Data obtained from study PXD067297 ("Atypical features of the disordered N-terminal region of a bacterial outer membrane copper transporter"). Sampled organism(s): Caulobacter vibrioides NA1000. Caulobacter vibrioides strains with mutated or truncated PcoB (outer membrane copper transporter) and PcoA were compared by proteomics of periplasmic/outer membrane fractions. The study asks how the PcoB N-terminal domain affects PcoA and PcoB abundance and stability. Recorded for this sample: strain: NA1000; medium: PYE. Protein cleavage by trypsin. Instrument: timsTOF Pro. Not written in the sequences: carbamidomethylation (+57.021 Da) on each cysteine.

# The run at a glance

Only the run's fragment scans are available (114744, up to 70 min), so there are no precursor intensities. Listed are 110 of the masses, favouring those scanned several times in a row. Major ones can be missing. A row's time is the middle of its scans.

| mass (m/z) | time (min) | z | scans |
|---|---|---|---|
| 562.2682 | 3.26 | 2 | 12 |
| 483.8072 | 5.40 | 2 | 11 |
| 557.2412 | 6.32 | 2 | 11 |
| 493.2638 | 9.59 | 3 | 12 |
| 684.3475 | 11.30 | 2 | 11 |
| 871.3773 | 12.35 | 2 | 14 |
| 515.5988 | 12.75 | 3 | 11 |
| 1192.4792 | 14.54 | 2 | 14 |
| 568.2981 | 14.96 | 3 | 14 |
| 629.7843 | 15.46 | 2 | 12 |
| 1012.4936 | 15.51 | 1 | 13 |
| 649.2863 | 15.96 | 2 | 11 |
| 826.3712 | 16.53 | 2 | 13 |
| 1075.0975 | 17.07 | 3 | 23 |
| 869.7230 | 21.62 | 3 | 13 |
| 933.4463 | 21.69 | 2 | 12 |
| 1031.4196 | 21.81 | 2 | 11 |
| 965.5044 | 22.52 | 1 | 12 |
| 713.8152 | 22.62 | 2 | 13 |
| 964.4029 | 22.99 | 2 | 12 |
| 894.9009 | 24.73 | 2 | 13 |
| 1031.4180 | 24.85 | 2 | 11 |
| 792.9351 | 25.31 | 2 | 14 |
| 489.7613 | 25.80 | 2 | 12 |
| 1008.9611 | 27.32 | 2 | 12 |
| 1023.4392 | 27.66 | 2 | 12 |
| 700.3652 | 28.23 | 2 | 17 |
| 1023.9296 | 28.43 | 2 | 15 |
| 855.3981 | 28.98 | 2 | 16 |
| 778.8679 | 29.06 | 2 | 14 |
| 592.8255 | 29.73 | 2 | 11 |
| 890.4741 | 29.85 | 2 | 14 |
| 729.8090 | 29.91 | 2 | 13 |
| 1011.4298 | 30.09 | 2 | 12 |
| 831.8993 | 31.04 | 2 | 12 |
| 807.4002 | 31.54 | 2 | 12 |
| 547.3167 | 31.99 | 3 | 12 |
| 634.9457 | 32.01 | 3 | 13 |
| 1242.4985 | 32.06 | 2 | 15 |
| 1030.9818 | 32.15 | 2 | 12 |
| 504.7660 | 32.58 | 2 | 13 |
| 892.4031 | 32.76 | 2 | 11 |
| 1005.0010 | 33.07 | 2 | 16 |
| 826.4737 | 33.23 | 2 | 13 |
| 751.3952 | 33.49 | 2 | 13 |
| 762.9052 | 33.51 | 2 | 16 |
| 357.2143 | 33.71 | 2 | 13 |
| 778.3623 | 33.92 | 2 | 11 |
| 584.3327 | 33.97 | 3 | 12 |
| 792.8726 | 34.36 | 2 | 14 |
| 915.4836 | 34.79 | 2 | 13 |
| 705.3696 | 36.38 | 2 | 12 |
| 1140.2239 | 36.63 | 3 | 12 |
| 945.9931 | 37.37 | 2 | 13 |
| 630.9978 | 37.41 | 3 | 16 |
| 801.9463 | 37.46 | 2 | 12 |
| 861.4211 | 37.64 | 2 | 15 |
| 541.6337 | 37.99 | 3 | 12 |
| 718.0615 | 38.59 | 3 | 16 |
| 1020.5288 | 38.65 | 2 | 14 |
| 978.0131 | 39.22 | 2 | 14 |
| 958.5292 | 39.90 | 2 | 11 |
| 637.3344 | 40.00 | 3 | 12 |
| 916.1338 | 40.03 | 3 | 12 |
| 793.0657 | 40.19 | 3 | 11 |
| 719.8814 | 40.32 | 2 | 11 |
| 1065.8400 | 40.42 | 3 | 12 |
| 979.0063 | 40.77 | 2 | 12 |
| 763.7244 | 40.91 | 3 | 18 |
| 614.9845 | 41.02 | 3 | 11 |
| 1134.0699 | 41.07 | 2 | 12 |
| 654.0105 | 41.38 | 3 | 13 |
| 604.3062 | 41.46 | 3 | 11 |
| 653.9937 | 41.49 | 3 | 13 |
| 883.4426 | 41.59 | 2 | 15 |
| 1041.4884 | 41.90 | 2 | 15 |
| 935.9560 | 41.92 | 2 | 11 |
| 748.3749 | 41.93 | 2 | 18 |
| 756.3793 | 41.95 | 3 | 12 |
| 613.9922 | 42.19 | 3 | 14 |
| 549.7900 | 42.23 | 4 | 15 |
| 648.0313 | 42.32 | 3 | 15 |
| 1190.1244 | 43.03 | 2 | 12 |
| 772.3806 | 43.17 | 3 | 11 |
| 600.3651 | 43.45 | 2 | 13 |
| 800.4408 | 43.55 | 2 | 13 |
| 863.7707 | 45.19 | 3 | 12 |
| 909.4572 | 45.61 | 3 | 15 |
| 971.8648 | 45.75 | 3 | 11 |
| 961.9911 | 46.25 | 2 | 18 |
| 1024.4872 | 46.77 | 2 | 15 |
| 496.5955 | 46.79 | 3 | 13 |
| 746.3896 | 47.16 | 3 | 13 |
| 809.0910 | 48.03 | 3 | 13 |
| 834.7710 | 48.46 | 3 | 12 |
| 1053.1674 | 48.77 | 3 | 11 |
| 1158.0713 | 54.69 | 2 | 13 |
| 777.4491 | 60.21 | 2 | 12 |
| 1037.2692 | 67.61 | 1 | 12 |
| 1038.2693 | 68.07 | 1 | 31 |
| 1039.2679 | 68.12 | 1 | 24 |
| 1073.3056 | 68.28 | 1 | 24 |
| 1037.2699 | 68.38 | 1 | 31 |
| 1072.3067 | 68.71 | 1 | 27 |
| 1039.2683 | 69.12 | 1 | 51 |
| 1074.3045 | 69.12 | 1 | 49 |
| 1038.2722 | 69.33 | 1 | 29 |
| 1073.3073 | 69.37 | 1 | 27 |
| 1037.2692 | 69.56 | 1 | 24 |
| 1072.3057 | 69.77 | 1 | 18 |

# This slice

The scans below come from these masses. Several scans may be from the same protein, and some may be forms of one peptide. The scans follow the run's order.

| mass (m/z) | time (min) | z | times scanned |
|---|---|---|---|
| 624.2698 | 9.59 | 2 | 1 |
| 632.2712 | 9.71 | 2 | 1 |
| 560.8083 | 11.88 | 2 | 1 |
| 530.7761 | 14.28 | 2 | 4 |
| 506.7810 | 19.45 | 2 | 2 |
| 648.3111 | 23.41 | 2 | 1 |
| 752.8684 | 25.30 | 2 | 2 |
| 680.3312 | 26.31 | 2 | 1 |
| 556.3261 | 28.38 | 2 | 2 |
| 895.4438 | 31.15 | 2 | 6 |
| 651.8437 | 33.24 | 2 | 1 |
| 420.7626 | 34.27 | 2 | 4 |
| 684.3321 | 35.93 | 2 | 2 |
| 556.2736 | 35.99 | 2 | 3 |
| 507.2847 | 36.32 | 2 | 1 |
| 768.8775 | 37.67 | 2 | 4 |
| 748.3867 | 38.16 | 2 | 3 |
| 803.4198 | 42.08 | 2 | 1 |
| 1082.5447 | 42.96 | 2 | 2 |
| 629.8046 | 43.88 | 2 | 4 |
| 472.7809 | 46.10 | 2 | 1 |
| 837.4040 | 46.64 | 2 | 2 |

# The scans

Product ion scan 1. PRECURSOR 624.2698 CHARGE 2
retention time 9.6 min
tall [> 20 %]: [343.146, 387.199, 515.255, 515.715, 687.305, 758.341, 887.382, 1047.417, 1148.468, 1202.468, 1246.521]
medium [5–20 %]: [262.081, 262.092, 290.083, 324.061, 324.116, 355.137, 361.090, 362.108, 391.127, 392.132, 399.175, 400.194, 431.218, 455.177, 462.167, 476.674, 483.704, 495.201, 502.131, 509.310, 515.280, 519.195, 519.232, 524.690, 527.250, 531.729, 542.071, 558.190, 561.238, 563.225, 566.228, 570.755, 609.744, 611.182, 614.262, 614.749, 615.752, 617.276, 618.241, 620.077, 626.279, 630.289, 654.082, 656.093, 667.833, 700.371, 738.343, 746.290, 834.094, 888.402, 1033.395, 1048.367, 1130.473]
Proposed peptide: VTCEAGDQPDR
Est. probability: 0.99
Source protein: histidine kinase (CCNA_00760, A0A0H3C5H6)
Annotation: 290.08 [int(CE)], 343.15 [b3-H2O], 387.20 [y3], 391.13 [int(TCE)], 462.17 [int(TCEA)], 515.26 [y4], 561.24 [b5], 566.23 [y10-NH3 2+], 615.75 [prec-NH3 2+], 630.29 [y5], 687.31 [y6], 758.34 [y7], 887.38 [y8], 1047.42 [y9], 1130.47 [y10-H2O], 1148.47 [y10]

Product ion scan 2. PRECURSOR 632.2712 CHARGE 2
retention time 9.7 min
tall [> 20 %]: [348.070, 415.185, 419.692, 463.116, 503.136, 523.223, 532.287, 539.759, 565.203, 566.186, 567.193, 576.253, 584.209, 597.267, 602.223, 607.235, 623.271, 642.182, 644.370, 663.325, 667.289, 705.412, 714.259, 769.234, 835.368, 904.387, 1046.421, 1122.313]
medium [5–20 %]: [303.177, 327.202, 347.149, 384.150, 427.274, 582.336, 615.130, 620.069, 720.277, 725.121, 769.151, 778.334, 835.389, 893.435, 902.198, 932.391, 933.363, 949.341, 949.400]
Proposed peptide: EANNGDMSAAQR
Est. probability: 0.90
Source protein: Acylamino-acid-releasing enzyme (CCNA_01100, A0A0H3C6H0)
Annotation: 303.18 [y2], 523.22 [y10-H2O 2+], 532.29 [y5], 623.27 [prec-H2O 2+], 663.33 [y6], 714.26 [b7-H2O], 835.37 [y8], 932.39 [y9-NH3], 949.40 [y9], 1046.42 [y10-NH3]

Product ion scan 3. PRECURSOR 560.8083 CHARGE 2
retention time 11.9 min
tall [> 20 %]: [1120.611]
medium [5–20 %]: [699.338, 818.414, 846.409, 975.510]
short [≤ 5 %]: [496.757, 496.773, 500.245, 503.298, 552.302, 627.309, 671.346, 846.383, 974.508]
Proposed peptide: DRVEQAFKK
Est. probability: 0.99
Source protein: Lipoprotein (CCNA_02379, A0A0H3CBX8)
Annotation: 500.25 [b4], 503.30 [y8 2+], 552.30 [prec-NH3 2+], 671.35 [a6], 699.34 [b6], 818.41 [a7], 846.41 [b7], 974.51 [b8], 1120.61 [prec]

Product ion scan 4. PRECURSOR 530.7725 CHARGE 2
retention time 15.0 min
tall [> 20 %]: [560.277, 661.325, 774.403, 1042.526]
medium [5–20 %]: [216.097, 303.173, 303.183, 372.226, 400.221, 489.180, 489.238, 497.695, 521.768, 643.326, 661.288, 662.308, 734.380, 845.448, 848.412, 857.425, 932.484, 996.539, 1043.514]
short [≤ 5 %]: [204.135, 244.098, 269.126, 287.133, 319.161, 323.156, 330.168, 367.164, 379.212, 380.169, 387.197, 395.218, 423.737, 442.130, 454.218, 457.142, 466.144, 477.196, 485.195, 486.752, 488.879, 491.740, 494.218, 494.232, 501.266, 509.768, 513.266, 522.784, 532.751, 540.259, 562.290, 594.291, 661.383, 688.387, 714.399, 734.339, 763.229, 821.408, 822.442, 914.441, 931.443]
Proposed peptide: GASALTAADQR
Est. probability: 0.99
Source protein: S-adenosylmethionine-dependent methyltransferase (CCNA_03449, A0A0H3CDB0)
Annotation: 216.10 [b3], 269.13 [b4-H2O], 287.13 [b4], 303.17 [y2], 372.23 [a5], 400.22 [b5], 489.24 [y4], 501.27 [b6], 521.77 [prec-H2O 2+], 560.28 [y5], 643.33 [y6-H2O], 661.33 [y6], 774.40 [y7], 845.45 [y8], 932.48 [y9]

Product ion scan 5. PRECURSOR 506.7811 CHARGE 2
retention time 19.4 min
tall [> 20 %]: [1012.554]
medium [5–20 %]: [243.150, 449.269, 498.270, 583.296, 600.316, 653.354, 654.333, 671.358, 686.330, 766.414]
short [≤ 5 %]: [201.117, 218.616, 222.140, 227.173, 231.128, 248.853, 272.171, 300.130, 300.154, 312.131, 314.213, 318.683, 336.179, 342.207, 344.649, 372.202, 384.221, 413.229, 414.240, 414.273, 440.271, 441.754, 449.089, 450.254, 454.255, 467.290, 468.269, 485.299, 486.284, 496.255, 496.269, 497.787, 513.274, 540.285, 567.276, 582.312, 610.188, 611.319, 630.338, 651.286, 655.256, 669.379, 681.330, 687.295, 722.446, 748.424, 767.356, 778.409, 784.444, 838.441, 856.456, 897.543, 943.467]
Proposed peptide: DLLADGRPR
Est. probability: 0.99
Source protein: S-adenosylmethionine-dependent methyltransferase (CCNA_03449, A0A0H3CDB0)
Annotation: 243.15 [y4 2+], 272.17 [y2], 300.15 [int(LAD)], 314.21 [a3], 336.18 [y6 2+], 342.21 [b3], 449.27 [y8 2+], 468.27 [y4-NH3], 485.30 [y4], 498.27 [prec-NH3 2+], 567.28 [b6-H2O], 582.31 [y5-H2O], 583.30 [y5-NH3], 600.32 [y5], 653.35 [y6-H2O], 654.33 [y6-NH3], 671.36 [y6], 784.44 [y7], 838.44 [b8], 897.54 [y8], 1012.55 [prec]

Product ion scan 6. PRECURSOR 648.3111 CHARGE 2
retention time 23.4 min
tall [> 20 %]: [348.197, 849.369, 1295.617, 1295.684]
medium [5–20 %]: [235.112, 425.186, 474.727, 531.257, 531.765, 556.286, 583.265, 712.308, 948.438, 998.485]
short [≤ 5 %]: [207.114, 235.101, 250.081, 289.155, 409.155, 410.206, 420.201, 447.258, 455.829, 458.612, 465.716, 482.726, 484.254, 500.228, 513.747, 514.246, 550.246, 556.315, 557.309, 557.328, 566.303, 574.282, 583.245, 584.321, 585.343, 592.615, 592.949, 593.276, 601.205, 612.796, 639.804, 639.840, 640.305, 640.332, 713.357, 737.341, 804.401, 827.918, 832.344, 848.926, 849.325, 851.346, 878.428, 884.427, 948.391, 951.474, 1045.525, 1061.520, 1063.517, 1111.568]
Proposed peptide: AYLVHEYMNR
Est. probability: 0.99
Source protein: S-adenosylmethionine-dependent methyltransferase (CCNA_03449, A0A0H3CDB0)
Annotation: 207.11 [a2], 235.11 [b2], 348.20 [b3], 409.16 [int(YMN)], 420.20 [y3], 425.19 [y6 2+], 447.26 [b4], 465.72 [y7-H2O 2+], 474.73 [y7 2+], 531.26 [y8 2+], 566.30 [b5-H2O], 583.27 [y4], 584.32 [b5], 612.80 [y9 2+], 639.80 [prec-NH3 2+], 712.31 [y5], 713.36 [b6], 832.34 [y6-NH3], 849.37 [y6], 948.44 [y7], 1061.52 [y8], 1295.62 [prec]

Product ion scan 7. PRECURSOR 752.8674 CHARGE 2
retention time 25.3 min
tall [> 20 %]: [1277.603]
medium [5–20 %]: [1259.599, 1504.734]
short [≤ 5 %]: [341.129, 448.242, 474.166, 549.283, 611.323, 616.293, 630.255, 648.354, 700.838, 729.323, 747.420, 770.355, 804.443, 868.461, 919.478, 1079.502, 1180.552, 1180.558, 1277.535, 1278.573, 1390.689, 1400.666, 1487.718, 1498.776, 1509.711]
Proposed peptide: NLPTCDGVVTTAEK
Est. probability: 0.99
Source protein: Lipoprotein (CCNA_02379, A0A0H3CBX8)
Annotation: 448.24 [y4], 474.17 [int(PTCD)], 549.28 [y5], 630.26 [int(PTCDGV)], 648.35 [y6], 747.42 [y7], 804.44 [y8], 919.48 [y9], 1079.50 [y10], 1180.55 [y11], 1259.60 [y12-H2O], 1277.60 [y12], 1390.69 [y13], 1504.73 [prec]

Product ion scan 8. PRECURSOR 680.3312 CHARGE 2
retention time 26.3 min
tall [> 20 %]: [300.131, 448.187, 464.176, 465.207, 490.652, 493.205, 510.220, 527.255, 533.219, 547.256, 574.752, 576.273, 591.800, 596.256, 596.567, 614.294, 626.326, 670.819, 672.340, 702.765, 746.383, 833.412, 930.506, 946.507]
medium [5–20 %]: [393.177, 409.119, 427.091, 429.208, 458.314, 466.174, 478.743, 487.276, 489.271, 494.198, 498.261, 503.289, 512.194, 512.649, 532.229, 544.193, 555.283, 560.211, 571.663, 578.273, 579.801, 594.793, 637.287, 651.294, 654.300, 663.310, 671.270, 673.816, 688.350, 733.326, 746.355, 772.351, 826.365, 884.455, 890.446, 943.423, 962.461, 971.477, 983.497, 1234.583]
Proposed peptide: ANNNLSPYDVPR
Est. probability: 0.90
Source protein: TonB-dependent receptor (CCNA_00759, A0A0H3C4J3)
Annotation: 300.13 [b3], 429.21 [int(NNLS)], 527.26 [b5], 614.29 [b6], 746.38 [y6], 833.41 [y7], 946.51 [y8]

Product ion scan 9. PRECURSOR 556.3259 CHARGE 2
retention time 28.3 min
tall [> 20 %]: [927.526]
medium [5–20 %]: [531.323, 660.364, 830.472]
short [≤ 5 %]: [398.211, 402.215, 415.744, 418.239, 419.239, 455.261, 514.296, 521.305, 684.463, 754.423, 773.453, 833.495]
Proposed peptide: ALPGLEIKDR
Est. probability: 0.99
Source protein: Lipoprotein (CCNA_02379, A0A0H3CBX8)
Annotation: 415.74 [y7 2+], 418.24 [y3], 455.26 [y8-H2O 2+], 514.30 [y4-NH3], 531.32 [y4], 660.36 [y5], 773.45 [y6], 830.47 [y7], 927.53 [y8]

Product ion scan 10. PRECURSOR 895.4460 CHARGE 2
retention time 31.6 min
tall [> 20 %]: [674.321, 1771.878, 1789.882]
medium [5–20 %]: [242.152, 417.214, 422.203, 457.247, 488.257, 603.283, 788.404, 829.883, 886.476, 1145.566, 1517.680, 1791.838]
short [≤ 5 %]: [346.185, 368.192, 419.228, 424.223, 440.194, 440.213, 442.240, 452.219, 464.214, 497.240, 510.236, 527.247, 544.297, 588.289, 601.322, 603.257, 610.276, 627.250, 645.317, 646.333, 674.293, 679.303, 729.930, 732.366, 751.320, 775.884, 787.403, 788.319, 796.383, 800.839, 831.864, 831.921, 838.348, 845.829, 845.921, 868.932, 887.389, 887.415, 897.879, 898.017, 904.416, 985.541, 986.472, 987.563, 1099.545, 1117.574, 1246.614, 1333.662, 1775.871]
Proposed peptide: QIGSASTCVVIADAANGR
Est. probability: 0.99
Source protein: Lipoprotein (CCNA_02379, A0A0H3CBX8)
Annotation: 242.15 [b2], 346.19 [y3], 368.19 [b4-H2O], 417.21 [y4], 440.21 [b5-NH3], 457.25 [b5], 488.26 [y5], 527.25 [b6-NH3], 603.28 [y6], 645.32 [b7], 674.32 [y7], 787.40 [y8], 788.32 [b8-NH3], 886.48 [y9], 887.39 [b9-NH3], 904.42 [b9], 985.54 [y10], 986.47 [b10-NH3], 1099.55 [b11-NH3], 1145.57 [y11], 1246.61 [y12], 1333.66 [y13], 1789.88 [prec]

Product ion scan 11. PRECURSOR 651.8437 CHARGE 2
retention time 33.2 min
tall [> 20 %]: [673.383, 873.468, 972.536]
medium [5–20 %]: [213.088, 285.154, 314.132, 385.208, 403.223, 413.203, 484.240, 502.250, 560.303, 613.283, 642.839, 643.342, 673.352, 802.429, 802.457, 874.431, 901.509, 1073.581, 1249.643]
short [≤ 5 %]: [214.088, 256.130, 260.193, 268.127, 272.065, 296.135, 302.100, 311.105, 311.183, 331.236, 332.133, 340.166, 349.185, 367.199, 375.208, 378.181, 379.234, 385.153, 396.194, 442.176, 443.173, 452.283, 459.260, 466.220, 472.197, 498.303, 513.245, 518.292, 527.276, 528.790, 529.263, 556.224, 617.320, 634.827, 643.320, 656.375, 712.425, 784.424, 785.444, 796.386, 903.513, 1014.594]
Proposed peptide: QCLGNLVSNAVK
Est. probability: 0.90
Source protein: histidine kinase (CCNA_00760, A0A0H3C5H6)
Annotation: 272.07 [b2-NH3], 385.15 [b3-NH3], 442.18 [b4-NH3], 518.29 [y5], 556.22 [b5-NH3], 642.84 [prec-H2O 2+], 643.34 [prec-NH3 2+], 712.43 [y7-H2O], 901.51 [y9], 1014.59 [y10]
Probable co-eluting peptide: ETTVAELNDALK, charge 2, m/z 652.34; its peaks: 331.24 [y3], 502.25 [b5], 560.30 [y5], 673.38 [y6], 802.43 [y7], 873.47 [y8], 972.54 [y9], 1073.58 [y10]

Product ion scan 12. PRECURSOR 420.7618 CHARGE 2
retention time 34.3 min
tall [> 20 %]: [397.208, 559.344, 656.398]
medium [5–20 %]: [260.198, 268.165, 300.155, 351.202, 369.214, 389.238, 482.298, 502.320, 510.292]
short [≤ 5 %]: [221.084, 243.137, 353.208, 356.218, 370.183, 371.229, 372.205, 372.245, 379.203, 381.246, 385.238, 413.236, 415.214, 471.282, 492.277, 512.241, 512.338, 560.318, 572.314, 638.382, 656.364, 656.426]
Compared with scan 9, this peptide measures about 271.13 Da lighter. Shifted by that mass: that scan's y4 to 260.20 (y2 here), y5 to 389.24 (y3 here), y6 to 502.32 (y4 here), y7 to 559.34 (y5 here), y8 to 656.40 (y6 here).
Proposed peptide: ALPGLEIK
Est. probability: 0.99
Source protein: Lipoprotein (CCNA_02379, A0A0H3CBX8)
Annotation: 260.20 [y2], 268.17 [int(LPG)], 300.16 [int(GLE)], 356.22 [int(LEI)], 371.23 [y3-H2O], 381.25 [int(LPGL)], 385.24 [y7 2+], 389.24 [y3], 397.21 [int(PGLE)], 413.24 [int(GLEI)], 502.32 [y4], 510.29 [int(PGLEI)], 559.34 [y5], 638.38 [y6-H2O], 656.40 [y6]

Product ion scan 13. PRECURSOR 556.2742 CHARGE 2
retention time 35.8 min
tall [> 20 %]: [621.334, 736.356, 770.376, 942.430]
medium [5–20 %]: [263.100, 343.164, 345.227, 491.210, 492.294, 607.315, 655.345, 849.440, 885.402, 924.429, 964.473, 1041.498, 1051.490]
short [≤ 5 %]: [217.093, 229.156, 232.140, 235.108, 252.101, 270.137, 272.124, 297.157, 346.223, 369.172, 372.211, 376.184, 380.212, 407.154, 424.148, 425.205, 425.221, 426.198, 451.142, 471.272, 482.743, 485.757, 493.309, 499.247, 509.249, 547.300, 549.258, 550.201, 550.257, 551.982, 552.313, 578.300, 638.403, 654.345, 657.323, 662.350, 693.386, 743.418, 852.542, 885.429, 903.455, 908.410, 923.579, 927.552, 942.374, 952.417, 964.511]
Proposed peptide: FDLDPVYSR
Est. probability: 0.99
Source protein: S-adenosylmethionine-dependent methyltransferase (CCNA_03449, A0A0H3CDB0)
Annotation: 235.11 [a2], 263.10 [b2], 376.18 [b3], 425.21 [y3], 425.22 [y7 2+], 482.74 [y8 2+], 491.21 [b4], 621.33 [y5], 736.36 [y6], 849.44 [y7], 964.47 [y8]

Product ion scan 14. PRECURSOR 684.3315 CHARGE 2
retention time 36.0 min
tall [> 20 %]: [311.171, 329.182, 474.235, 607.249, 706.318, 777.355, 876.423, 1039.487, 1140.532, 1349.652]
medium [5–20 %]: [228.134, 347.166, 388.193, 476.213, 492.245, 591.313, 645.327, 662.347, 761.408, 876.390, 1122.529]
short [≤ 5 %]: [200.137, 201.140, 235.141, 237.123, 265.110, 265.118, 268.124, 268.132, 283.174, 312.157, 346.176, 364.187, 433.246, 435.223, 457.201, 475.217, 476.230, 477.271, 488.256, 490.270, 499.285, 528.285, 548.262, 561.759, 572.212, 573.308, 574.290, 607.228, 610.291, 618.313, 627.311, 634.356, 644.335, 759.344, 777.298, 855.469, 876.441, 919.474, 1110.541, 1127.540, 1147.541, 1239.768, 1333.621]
Proposed peptide: NLTYVAVMEGDR
Est. probability: 0.99
Source protein: Lipoprotein (CCNA_02379, A0A0H3CBX8)
Annotation: 200.14 [a2], 228.13 [b2], 237.12 [int(TY-CO)], 265.12 [int(TY)], 311.17 [b3-H2O], 312.16 [b3-NH3], 329.18 [b3], 346.18 [int(TYV-H2O)], 347.17 [y3], 364.19 [int(TYV)], 433.25 [int(YVAV)], 435.22 [int(TYVA)], 474.24 [b4-H2O], 475.22 [b4-NH3], 476.21 [y4], 477.27 [int(LTYV)], 492.25 [b4], 573.31 [b5-H2O], 574.29 [b5-NH3], 591.31 [b5], 607.25 [y5], 618.31 [y11-H2O 2+], 627.31 [y11 2+], 634.36 [a6], 644.34 [b6-H2O], 645.33 [b6-NH3], 662.35 [b6], 706.32 [y6], 759.34 [y7-H2O], 777.36 [y7], 876.42 [y8], 1039.49 [y9], 1122.53 [y10-H2O], 1140.53 [y10]

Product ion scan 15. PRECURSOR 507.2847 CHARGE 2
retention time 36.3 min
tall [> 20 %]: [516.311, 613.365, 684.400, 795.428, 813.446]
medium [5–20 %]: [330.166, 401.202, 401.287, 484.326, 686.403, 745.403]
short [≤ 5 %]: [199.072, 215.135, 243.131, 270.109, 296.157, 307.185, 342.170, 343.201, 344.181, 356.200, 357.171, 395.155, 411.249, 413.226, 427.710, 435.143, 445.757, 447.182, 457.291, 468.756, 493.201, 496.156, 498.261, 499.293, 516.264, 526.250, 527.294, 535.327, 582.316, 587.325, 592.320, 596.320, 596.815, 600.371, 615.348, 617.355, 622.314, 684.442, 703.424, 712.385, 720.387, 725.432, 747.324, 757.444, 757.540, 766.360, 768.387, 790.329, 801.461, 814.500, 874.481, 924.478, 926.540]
Proposed peptide: SLEAPDLLR
Est. probability: 0.99
Source protein: CRP-family transcription regulator FtrB (ftrB, A0A0H3C866)
Annotation: 243.13 [int(LE)], 307.19 [y5 2+], 330.17 [b3], 401.20 [b4], 401.29 [y3], 498.26 [b5], 499.29 [y4-NH3], 516.31 [y4], 613.37 [y5], 684.40 [y6], 795.43 [y7-H2O], 813.45 [y7], 926.54 [y8]

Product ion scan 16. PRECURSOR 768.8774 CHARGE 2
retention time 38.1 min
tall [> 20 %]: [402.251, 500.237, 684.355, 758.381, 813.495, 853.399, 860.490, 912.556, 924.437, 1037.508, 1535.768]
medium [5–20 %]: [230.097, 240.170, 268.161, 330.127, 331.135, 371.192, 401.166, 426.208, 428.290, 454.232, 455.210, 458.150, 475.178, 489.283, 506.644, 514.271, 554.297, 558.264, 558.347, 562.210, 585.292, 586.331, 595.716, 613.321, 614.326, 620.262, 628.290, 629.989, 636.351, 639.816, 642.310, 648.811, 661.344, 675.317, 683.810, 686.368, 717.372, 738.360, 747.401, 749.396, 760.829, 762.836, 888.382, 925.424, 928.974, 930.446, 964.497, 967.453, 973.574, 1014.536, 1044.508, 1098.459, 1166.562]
Proposed peptide: AVAEELAGCFSGAVR
Est. probability: 0.99
Source protein: CRP-family transcription regulator FtrB (ftrB, A0A0H3C866)
Annotation: 371.19 [b4], 402.25 [y4], 489.28 [y5], 500.24 [b5], 613.32 [b6], 636.35 [y6], 675.32 [y13-NH3 2+], 684.36 [b7], 853.40 [y8], 924.44 [y9], 1037.51 [y10], 1166.56 [y11]

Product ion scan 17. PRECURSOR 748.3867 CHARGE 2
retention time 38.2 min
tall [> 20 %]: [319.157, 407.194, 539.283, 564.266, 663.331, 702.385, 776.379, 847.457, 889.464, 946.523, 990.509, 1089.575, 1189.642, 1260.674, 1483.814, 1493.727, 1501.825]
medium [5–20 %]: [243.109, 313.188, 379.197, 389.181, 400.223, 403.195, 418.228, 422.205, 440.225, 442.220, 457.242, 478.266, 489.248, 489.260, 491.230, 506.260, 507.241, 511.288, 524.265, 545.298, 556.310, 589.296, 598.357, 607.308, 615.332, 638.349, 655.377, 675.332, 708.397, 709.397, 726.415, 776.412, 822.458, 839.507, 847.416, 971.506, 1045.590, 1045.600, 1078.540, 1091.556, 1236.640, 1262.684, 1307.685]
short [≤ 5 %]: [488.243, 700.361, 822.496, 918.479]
Proposed peptide: LVWRGGGYVTCAR via the M+1 peak
Est. probability: 0.55
Source protein: a variant or close relative of Lipoprotein (CCNA_02379, A0A0H3CBX8), if the peptide is right
Annotation: 507.24 [y4], 545.30 [b10 2+], 708.40 [b7-H2O], 709.40 [b7-H2O M+1], 726.42 [b7], 889.46 [b8], 971.51 [b9-NH3], 1078.54 [y10-H2O], 1089.58 [b10]

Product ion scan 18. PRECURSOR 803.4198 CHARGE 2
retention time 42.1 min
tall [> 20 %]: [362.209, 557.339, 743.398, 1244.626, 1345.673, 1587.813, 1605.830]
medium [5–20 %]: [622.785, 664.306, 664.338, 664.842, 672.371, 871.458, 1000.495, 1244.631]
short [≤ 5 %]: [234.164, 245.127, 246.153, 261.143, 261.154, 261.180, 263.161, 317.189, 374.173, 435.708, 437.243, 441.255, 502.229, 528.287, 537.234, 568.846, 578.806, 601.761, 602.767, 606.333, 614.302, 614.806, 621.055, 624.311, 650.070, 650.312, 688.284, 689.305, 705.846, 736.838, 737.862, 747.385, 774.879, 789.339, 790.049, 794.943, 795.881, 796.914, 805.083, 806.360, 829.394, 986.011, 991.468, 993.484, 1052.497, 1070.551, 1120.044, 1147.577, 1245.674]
Proposed peptide: IFTPFEQADPTIAR
Est. probability: 0.99
Source protein: histidine kinase (CCNA_00760, A0A0H3C5H6)
Annotation: 245.13 [int(PF)], 246.15 [y2], 362.21 [b3], 374.17 [int(PFE)], 441.26 [b4-H2O], 502.23 [int(PFEQ)], 557.34 [y5], 606.33 [b5], 614.30 [y11-NH3 2+], 664.34 [y12-H2O 2+], 664.84 [y12-H2O 2+ M+1], 672.37 [y6], 737.86 [y13-H2O 2+], 743.40 [y7], 871.46 [y8], 1000.50 [y9], 1147.58 [y10], 1244.63 [y11], 1345.67 [y12], 1605.83 [prec]

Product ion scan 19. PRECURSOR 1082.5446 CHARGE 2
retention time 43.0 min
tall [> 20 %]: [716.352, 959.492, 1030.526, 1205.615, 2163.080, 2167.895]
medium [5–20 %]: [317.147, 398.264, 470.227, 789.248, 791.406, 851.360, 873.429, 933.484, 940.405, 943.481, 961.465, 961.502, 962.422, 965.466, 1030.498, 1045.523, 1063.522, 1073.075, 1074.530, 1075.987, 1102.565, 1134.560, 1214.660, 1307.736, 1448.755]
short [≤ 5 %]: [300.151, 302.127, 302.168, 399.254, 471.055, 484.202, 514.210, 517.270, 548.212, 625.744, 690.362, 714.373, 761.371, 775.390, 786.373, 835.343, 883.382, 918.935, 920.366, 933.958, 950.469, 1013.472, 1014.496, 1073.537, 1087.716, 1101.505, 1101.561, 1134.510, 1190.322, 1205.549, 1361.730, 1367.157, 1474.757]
Proposed peptide: AVESTDLSFLAAPATGGSVGASR
Est. probability: 0.90
Source protein: S-adenosylmethionine-dependent methyltransferase (CCNA_03449, A0A0H3CDB0)
Annotation: 300.15 [b3], 470.23 [b5-H2O], 690.36 [y8], 716.35 [b7], 791.41 [y9], 950.47 [b9], 959.49 [y11], 1030.53 [y12], 1045.52 [b10-H2O], 1063.52 [b10], 1073.54 [prec-H2O 2+], 1101.56 [y13], 1102.57 [y13 M+1], 1134.56 [b11], 1205.62 [b12], 1214.66 [y14], 1361.73 [y15], 1448.76 [y16], 1474.76 [b15]

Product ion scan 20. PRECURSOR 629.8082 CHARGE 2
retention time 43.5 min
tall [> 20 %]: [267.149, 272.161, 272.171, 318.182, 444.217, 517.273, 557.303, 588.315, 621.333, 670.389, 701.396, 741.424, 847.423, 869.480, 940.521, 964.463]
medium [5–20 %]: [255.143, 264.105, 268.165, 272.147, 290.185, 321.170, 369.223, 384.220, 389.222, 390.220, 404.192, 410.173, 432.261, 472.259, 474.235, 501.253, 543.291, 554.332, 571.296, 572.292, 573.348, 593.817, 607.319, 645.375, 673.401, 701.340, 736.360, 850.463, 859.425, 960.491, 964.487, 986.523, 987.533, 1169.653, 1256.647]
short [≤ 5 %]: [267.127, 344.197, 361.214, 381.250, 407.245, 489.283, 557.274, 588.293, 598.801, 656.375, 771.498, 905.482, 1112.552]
Compared with scan 13, the neutral mass is about 147.07 Da heavier. Shared peaks include that scan's y5, y6 and y8. Shifted by that mass: scan 13's b2 to 410.17 (b3 here).
Proposed peptide: FFDLDPVYSR
Est. probability: 0.90
Source protein: S-adenosylmethionine-dependent methyltransferase (CCNA_03449, A0A0H3CDB0)
Annotation: 267.15 [a2], 410.17 [b3], 474.24 [y8-NH3 2+], 621.33 [y5], 736.36 [y6], 964.46 [y8]
Probable co-eluting peptide: FGIAQALIGDPR, charge 2, m/z 629.35; its peaks: 272.17 [y2], 318.18 [b3], 444.22 [y4], 517.27 [b5], 557.30 [y5], 588.32 [b6], 670.39 [y6], 701.40 [b7], 741.42 [y7], 869.48 [y8], 940.52 [y9]

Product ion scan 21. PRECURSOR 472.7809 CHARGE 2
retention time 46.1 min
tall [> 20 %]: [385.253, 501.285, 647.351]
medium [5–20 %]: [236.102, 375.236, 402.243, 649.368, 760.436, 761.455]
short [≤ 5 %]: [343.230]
Proposed peptide: ALLFDPLR
Est. probability: 0.90
Source protein: histidine kinase (CCNA_00760, A0A0H3C5H6)
Annotation: 385.25 [y3], 647.35 [y5], 760.44 [y6]

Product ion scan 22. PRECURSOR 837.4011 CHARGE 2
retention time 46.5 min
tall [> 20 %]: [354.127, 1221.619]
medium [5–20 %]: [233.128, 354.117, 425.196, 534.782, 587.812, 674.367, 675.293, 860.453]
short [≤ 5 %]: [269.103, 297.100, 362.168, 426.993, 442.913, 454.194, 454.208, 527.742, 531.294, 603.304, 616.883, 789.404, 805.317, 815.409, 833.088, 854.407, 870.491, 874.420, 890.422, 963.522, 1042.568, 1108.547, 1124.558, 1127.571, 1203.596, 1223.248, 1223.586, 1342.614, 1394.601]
Proposed peptide: unknown

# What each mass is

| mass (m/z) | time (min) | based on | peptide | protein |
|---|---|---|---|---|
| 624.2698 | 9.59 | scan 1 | VTCEAGDQPDR | histidine kinase (A0A0H3C5H6) |
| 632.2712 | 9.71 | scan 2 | EANNGDMSAAQR | Acylamino-acid-releasing enzyme (A0A0H3C6H0) |
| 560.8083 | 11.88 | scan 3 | DRVEQAFKK | Lipoprotein (A0A0H3CBX8) |
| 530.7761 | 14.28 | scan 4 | GASALTAADQR | S-adenosylmethionine-dependent methyltransferase (A0A0H3CDB0) |
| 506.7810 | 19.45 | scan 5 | DLLADGRPR | S-adenosylmethionine-dependent methyltransferase (A0A0H3CDB0) |
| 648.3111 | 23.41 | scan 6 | AYLVHEYMNR | S-adenosylmethionine-dependent methyltransferase (A0A0H3CDB0) |
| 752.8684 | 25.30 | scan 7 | NLPTCDGVVTTAEK | Lipoprotein (A0A0H3CBX8) |
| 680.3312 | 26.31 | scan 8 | ANNNLSPYDVPR | TonB-dependent receptor (A0A0H3C4J3) |
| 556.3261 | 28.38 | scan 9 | ALPGLEIKDR | Lipoprotein (A0A0H3CBX8) |
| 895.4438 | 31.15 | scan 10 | QIGSASTCVVIADAANGR | Lipoprotein (A0A0H3CBX8) |
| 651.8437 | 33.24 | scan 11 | QCLGNLVSNAVK | histidine kinase (A0A0H3C5H6) |
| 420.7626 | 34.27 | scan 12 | ALPGLEIK | Lipoprotein (A0A0H3CBX8) |
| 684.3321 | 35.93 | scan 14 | NLTYVAVMEGDR | Lipoprotein (A0A0H3CBX8) |
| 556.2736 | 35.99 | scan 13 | FDLDPVYSR | S-adenosylmethionine-dependent methyltransferase (A0A0H3CDB0) |
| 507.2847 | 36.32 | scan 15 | SLEAPDLLR | ftrB |
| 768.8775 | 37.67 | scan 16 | AVAEELAGCFSGAVR | ftrB |
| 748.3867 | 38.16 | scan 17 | LVWRGGGYVTCAR via the M+1 peak (uncertain) | a variant or close relative of Lipoprotein (A0A0H3CBX8), if the peptide is right |
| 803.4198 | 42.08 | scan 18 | IFTPFEQADPTIAR | histidine kinase (A0A0H3C5H6) |
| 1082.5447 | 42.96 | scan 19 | AVESTDLSFLAAPATGGSVGASR | S-adenosylmethionine-dependent methyltransferase (A0A0H3CDB0) |
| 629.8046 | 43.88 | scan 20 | FFDLDPVYSR | S-adenosylmethionine-dependent methyltransferase (A0A0H3CDB0) |
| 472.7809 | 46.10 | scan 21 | ALLFDPLR | histidine kinase (A0A0H3C5H6) |
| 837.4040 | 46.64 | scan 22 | unassigned | - |

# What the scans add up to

- Scans 1, 11, 18 and 21: 4 peptides of histidine kinase (CCNA_00760, A0A0H3C5H6). These scans cover residues 309-316, 319-330, 341-351 and 373-386 of its 566 residues.
- Scans 3, 7, 9, 10, 12 and 14: 6 peptides of Lipoprotein (CCNA_02379, A0A0H3CBX8). These scans cover residues 42-59, 73-86 and 128-156 of its 159 residues. Scan 17 may belong here too.
- Scans 4, 5, 6, 13, 19 and 20: 6 peptides of S-adenosylmethionine-dependent methyltransferase (CCNA_03449, A0A0H3CDB0). These scans cover residues 193-202, 220-229, 302-312, 352-360 and 418-440 of its 510 residues.
- Scans 15 and 16: 2 peptides of CRP-family transcription regulator FtrB (ftrB, A0A0H3C866). These scans cover residues 2-10 and 127-141 of its 255 residues.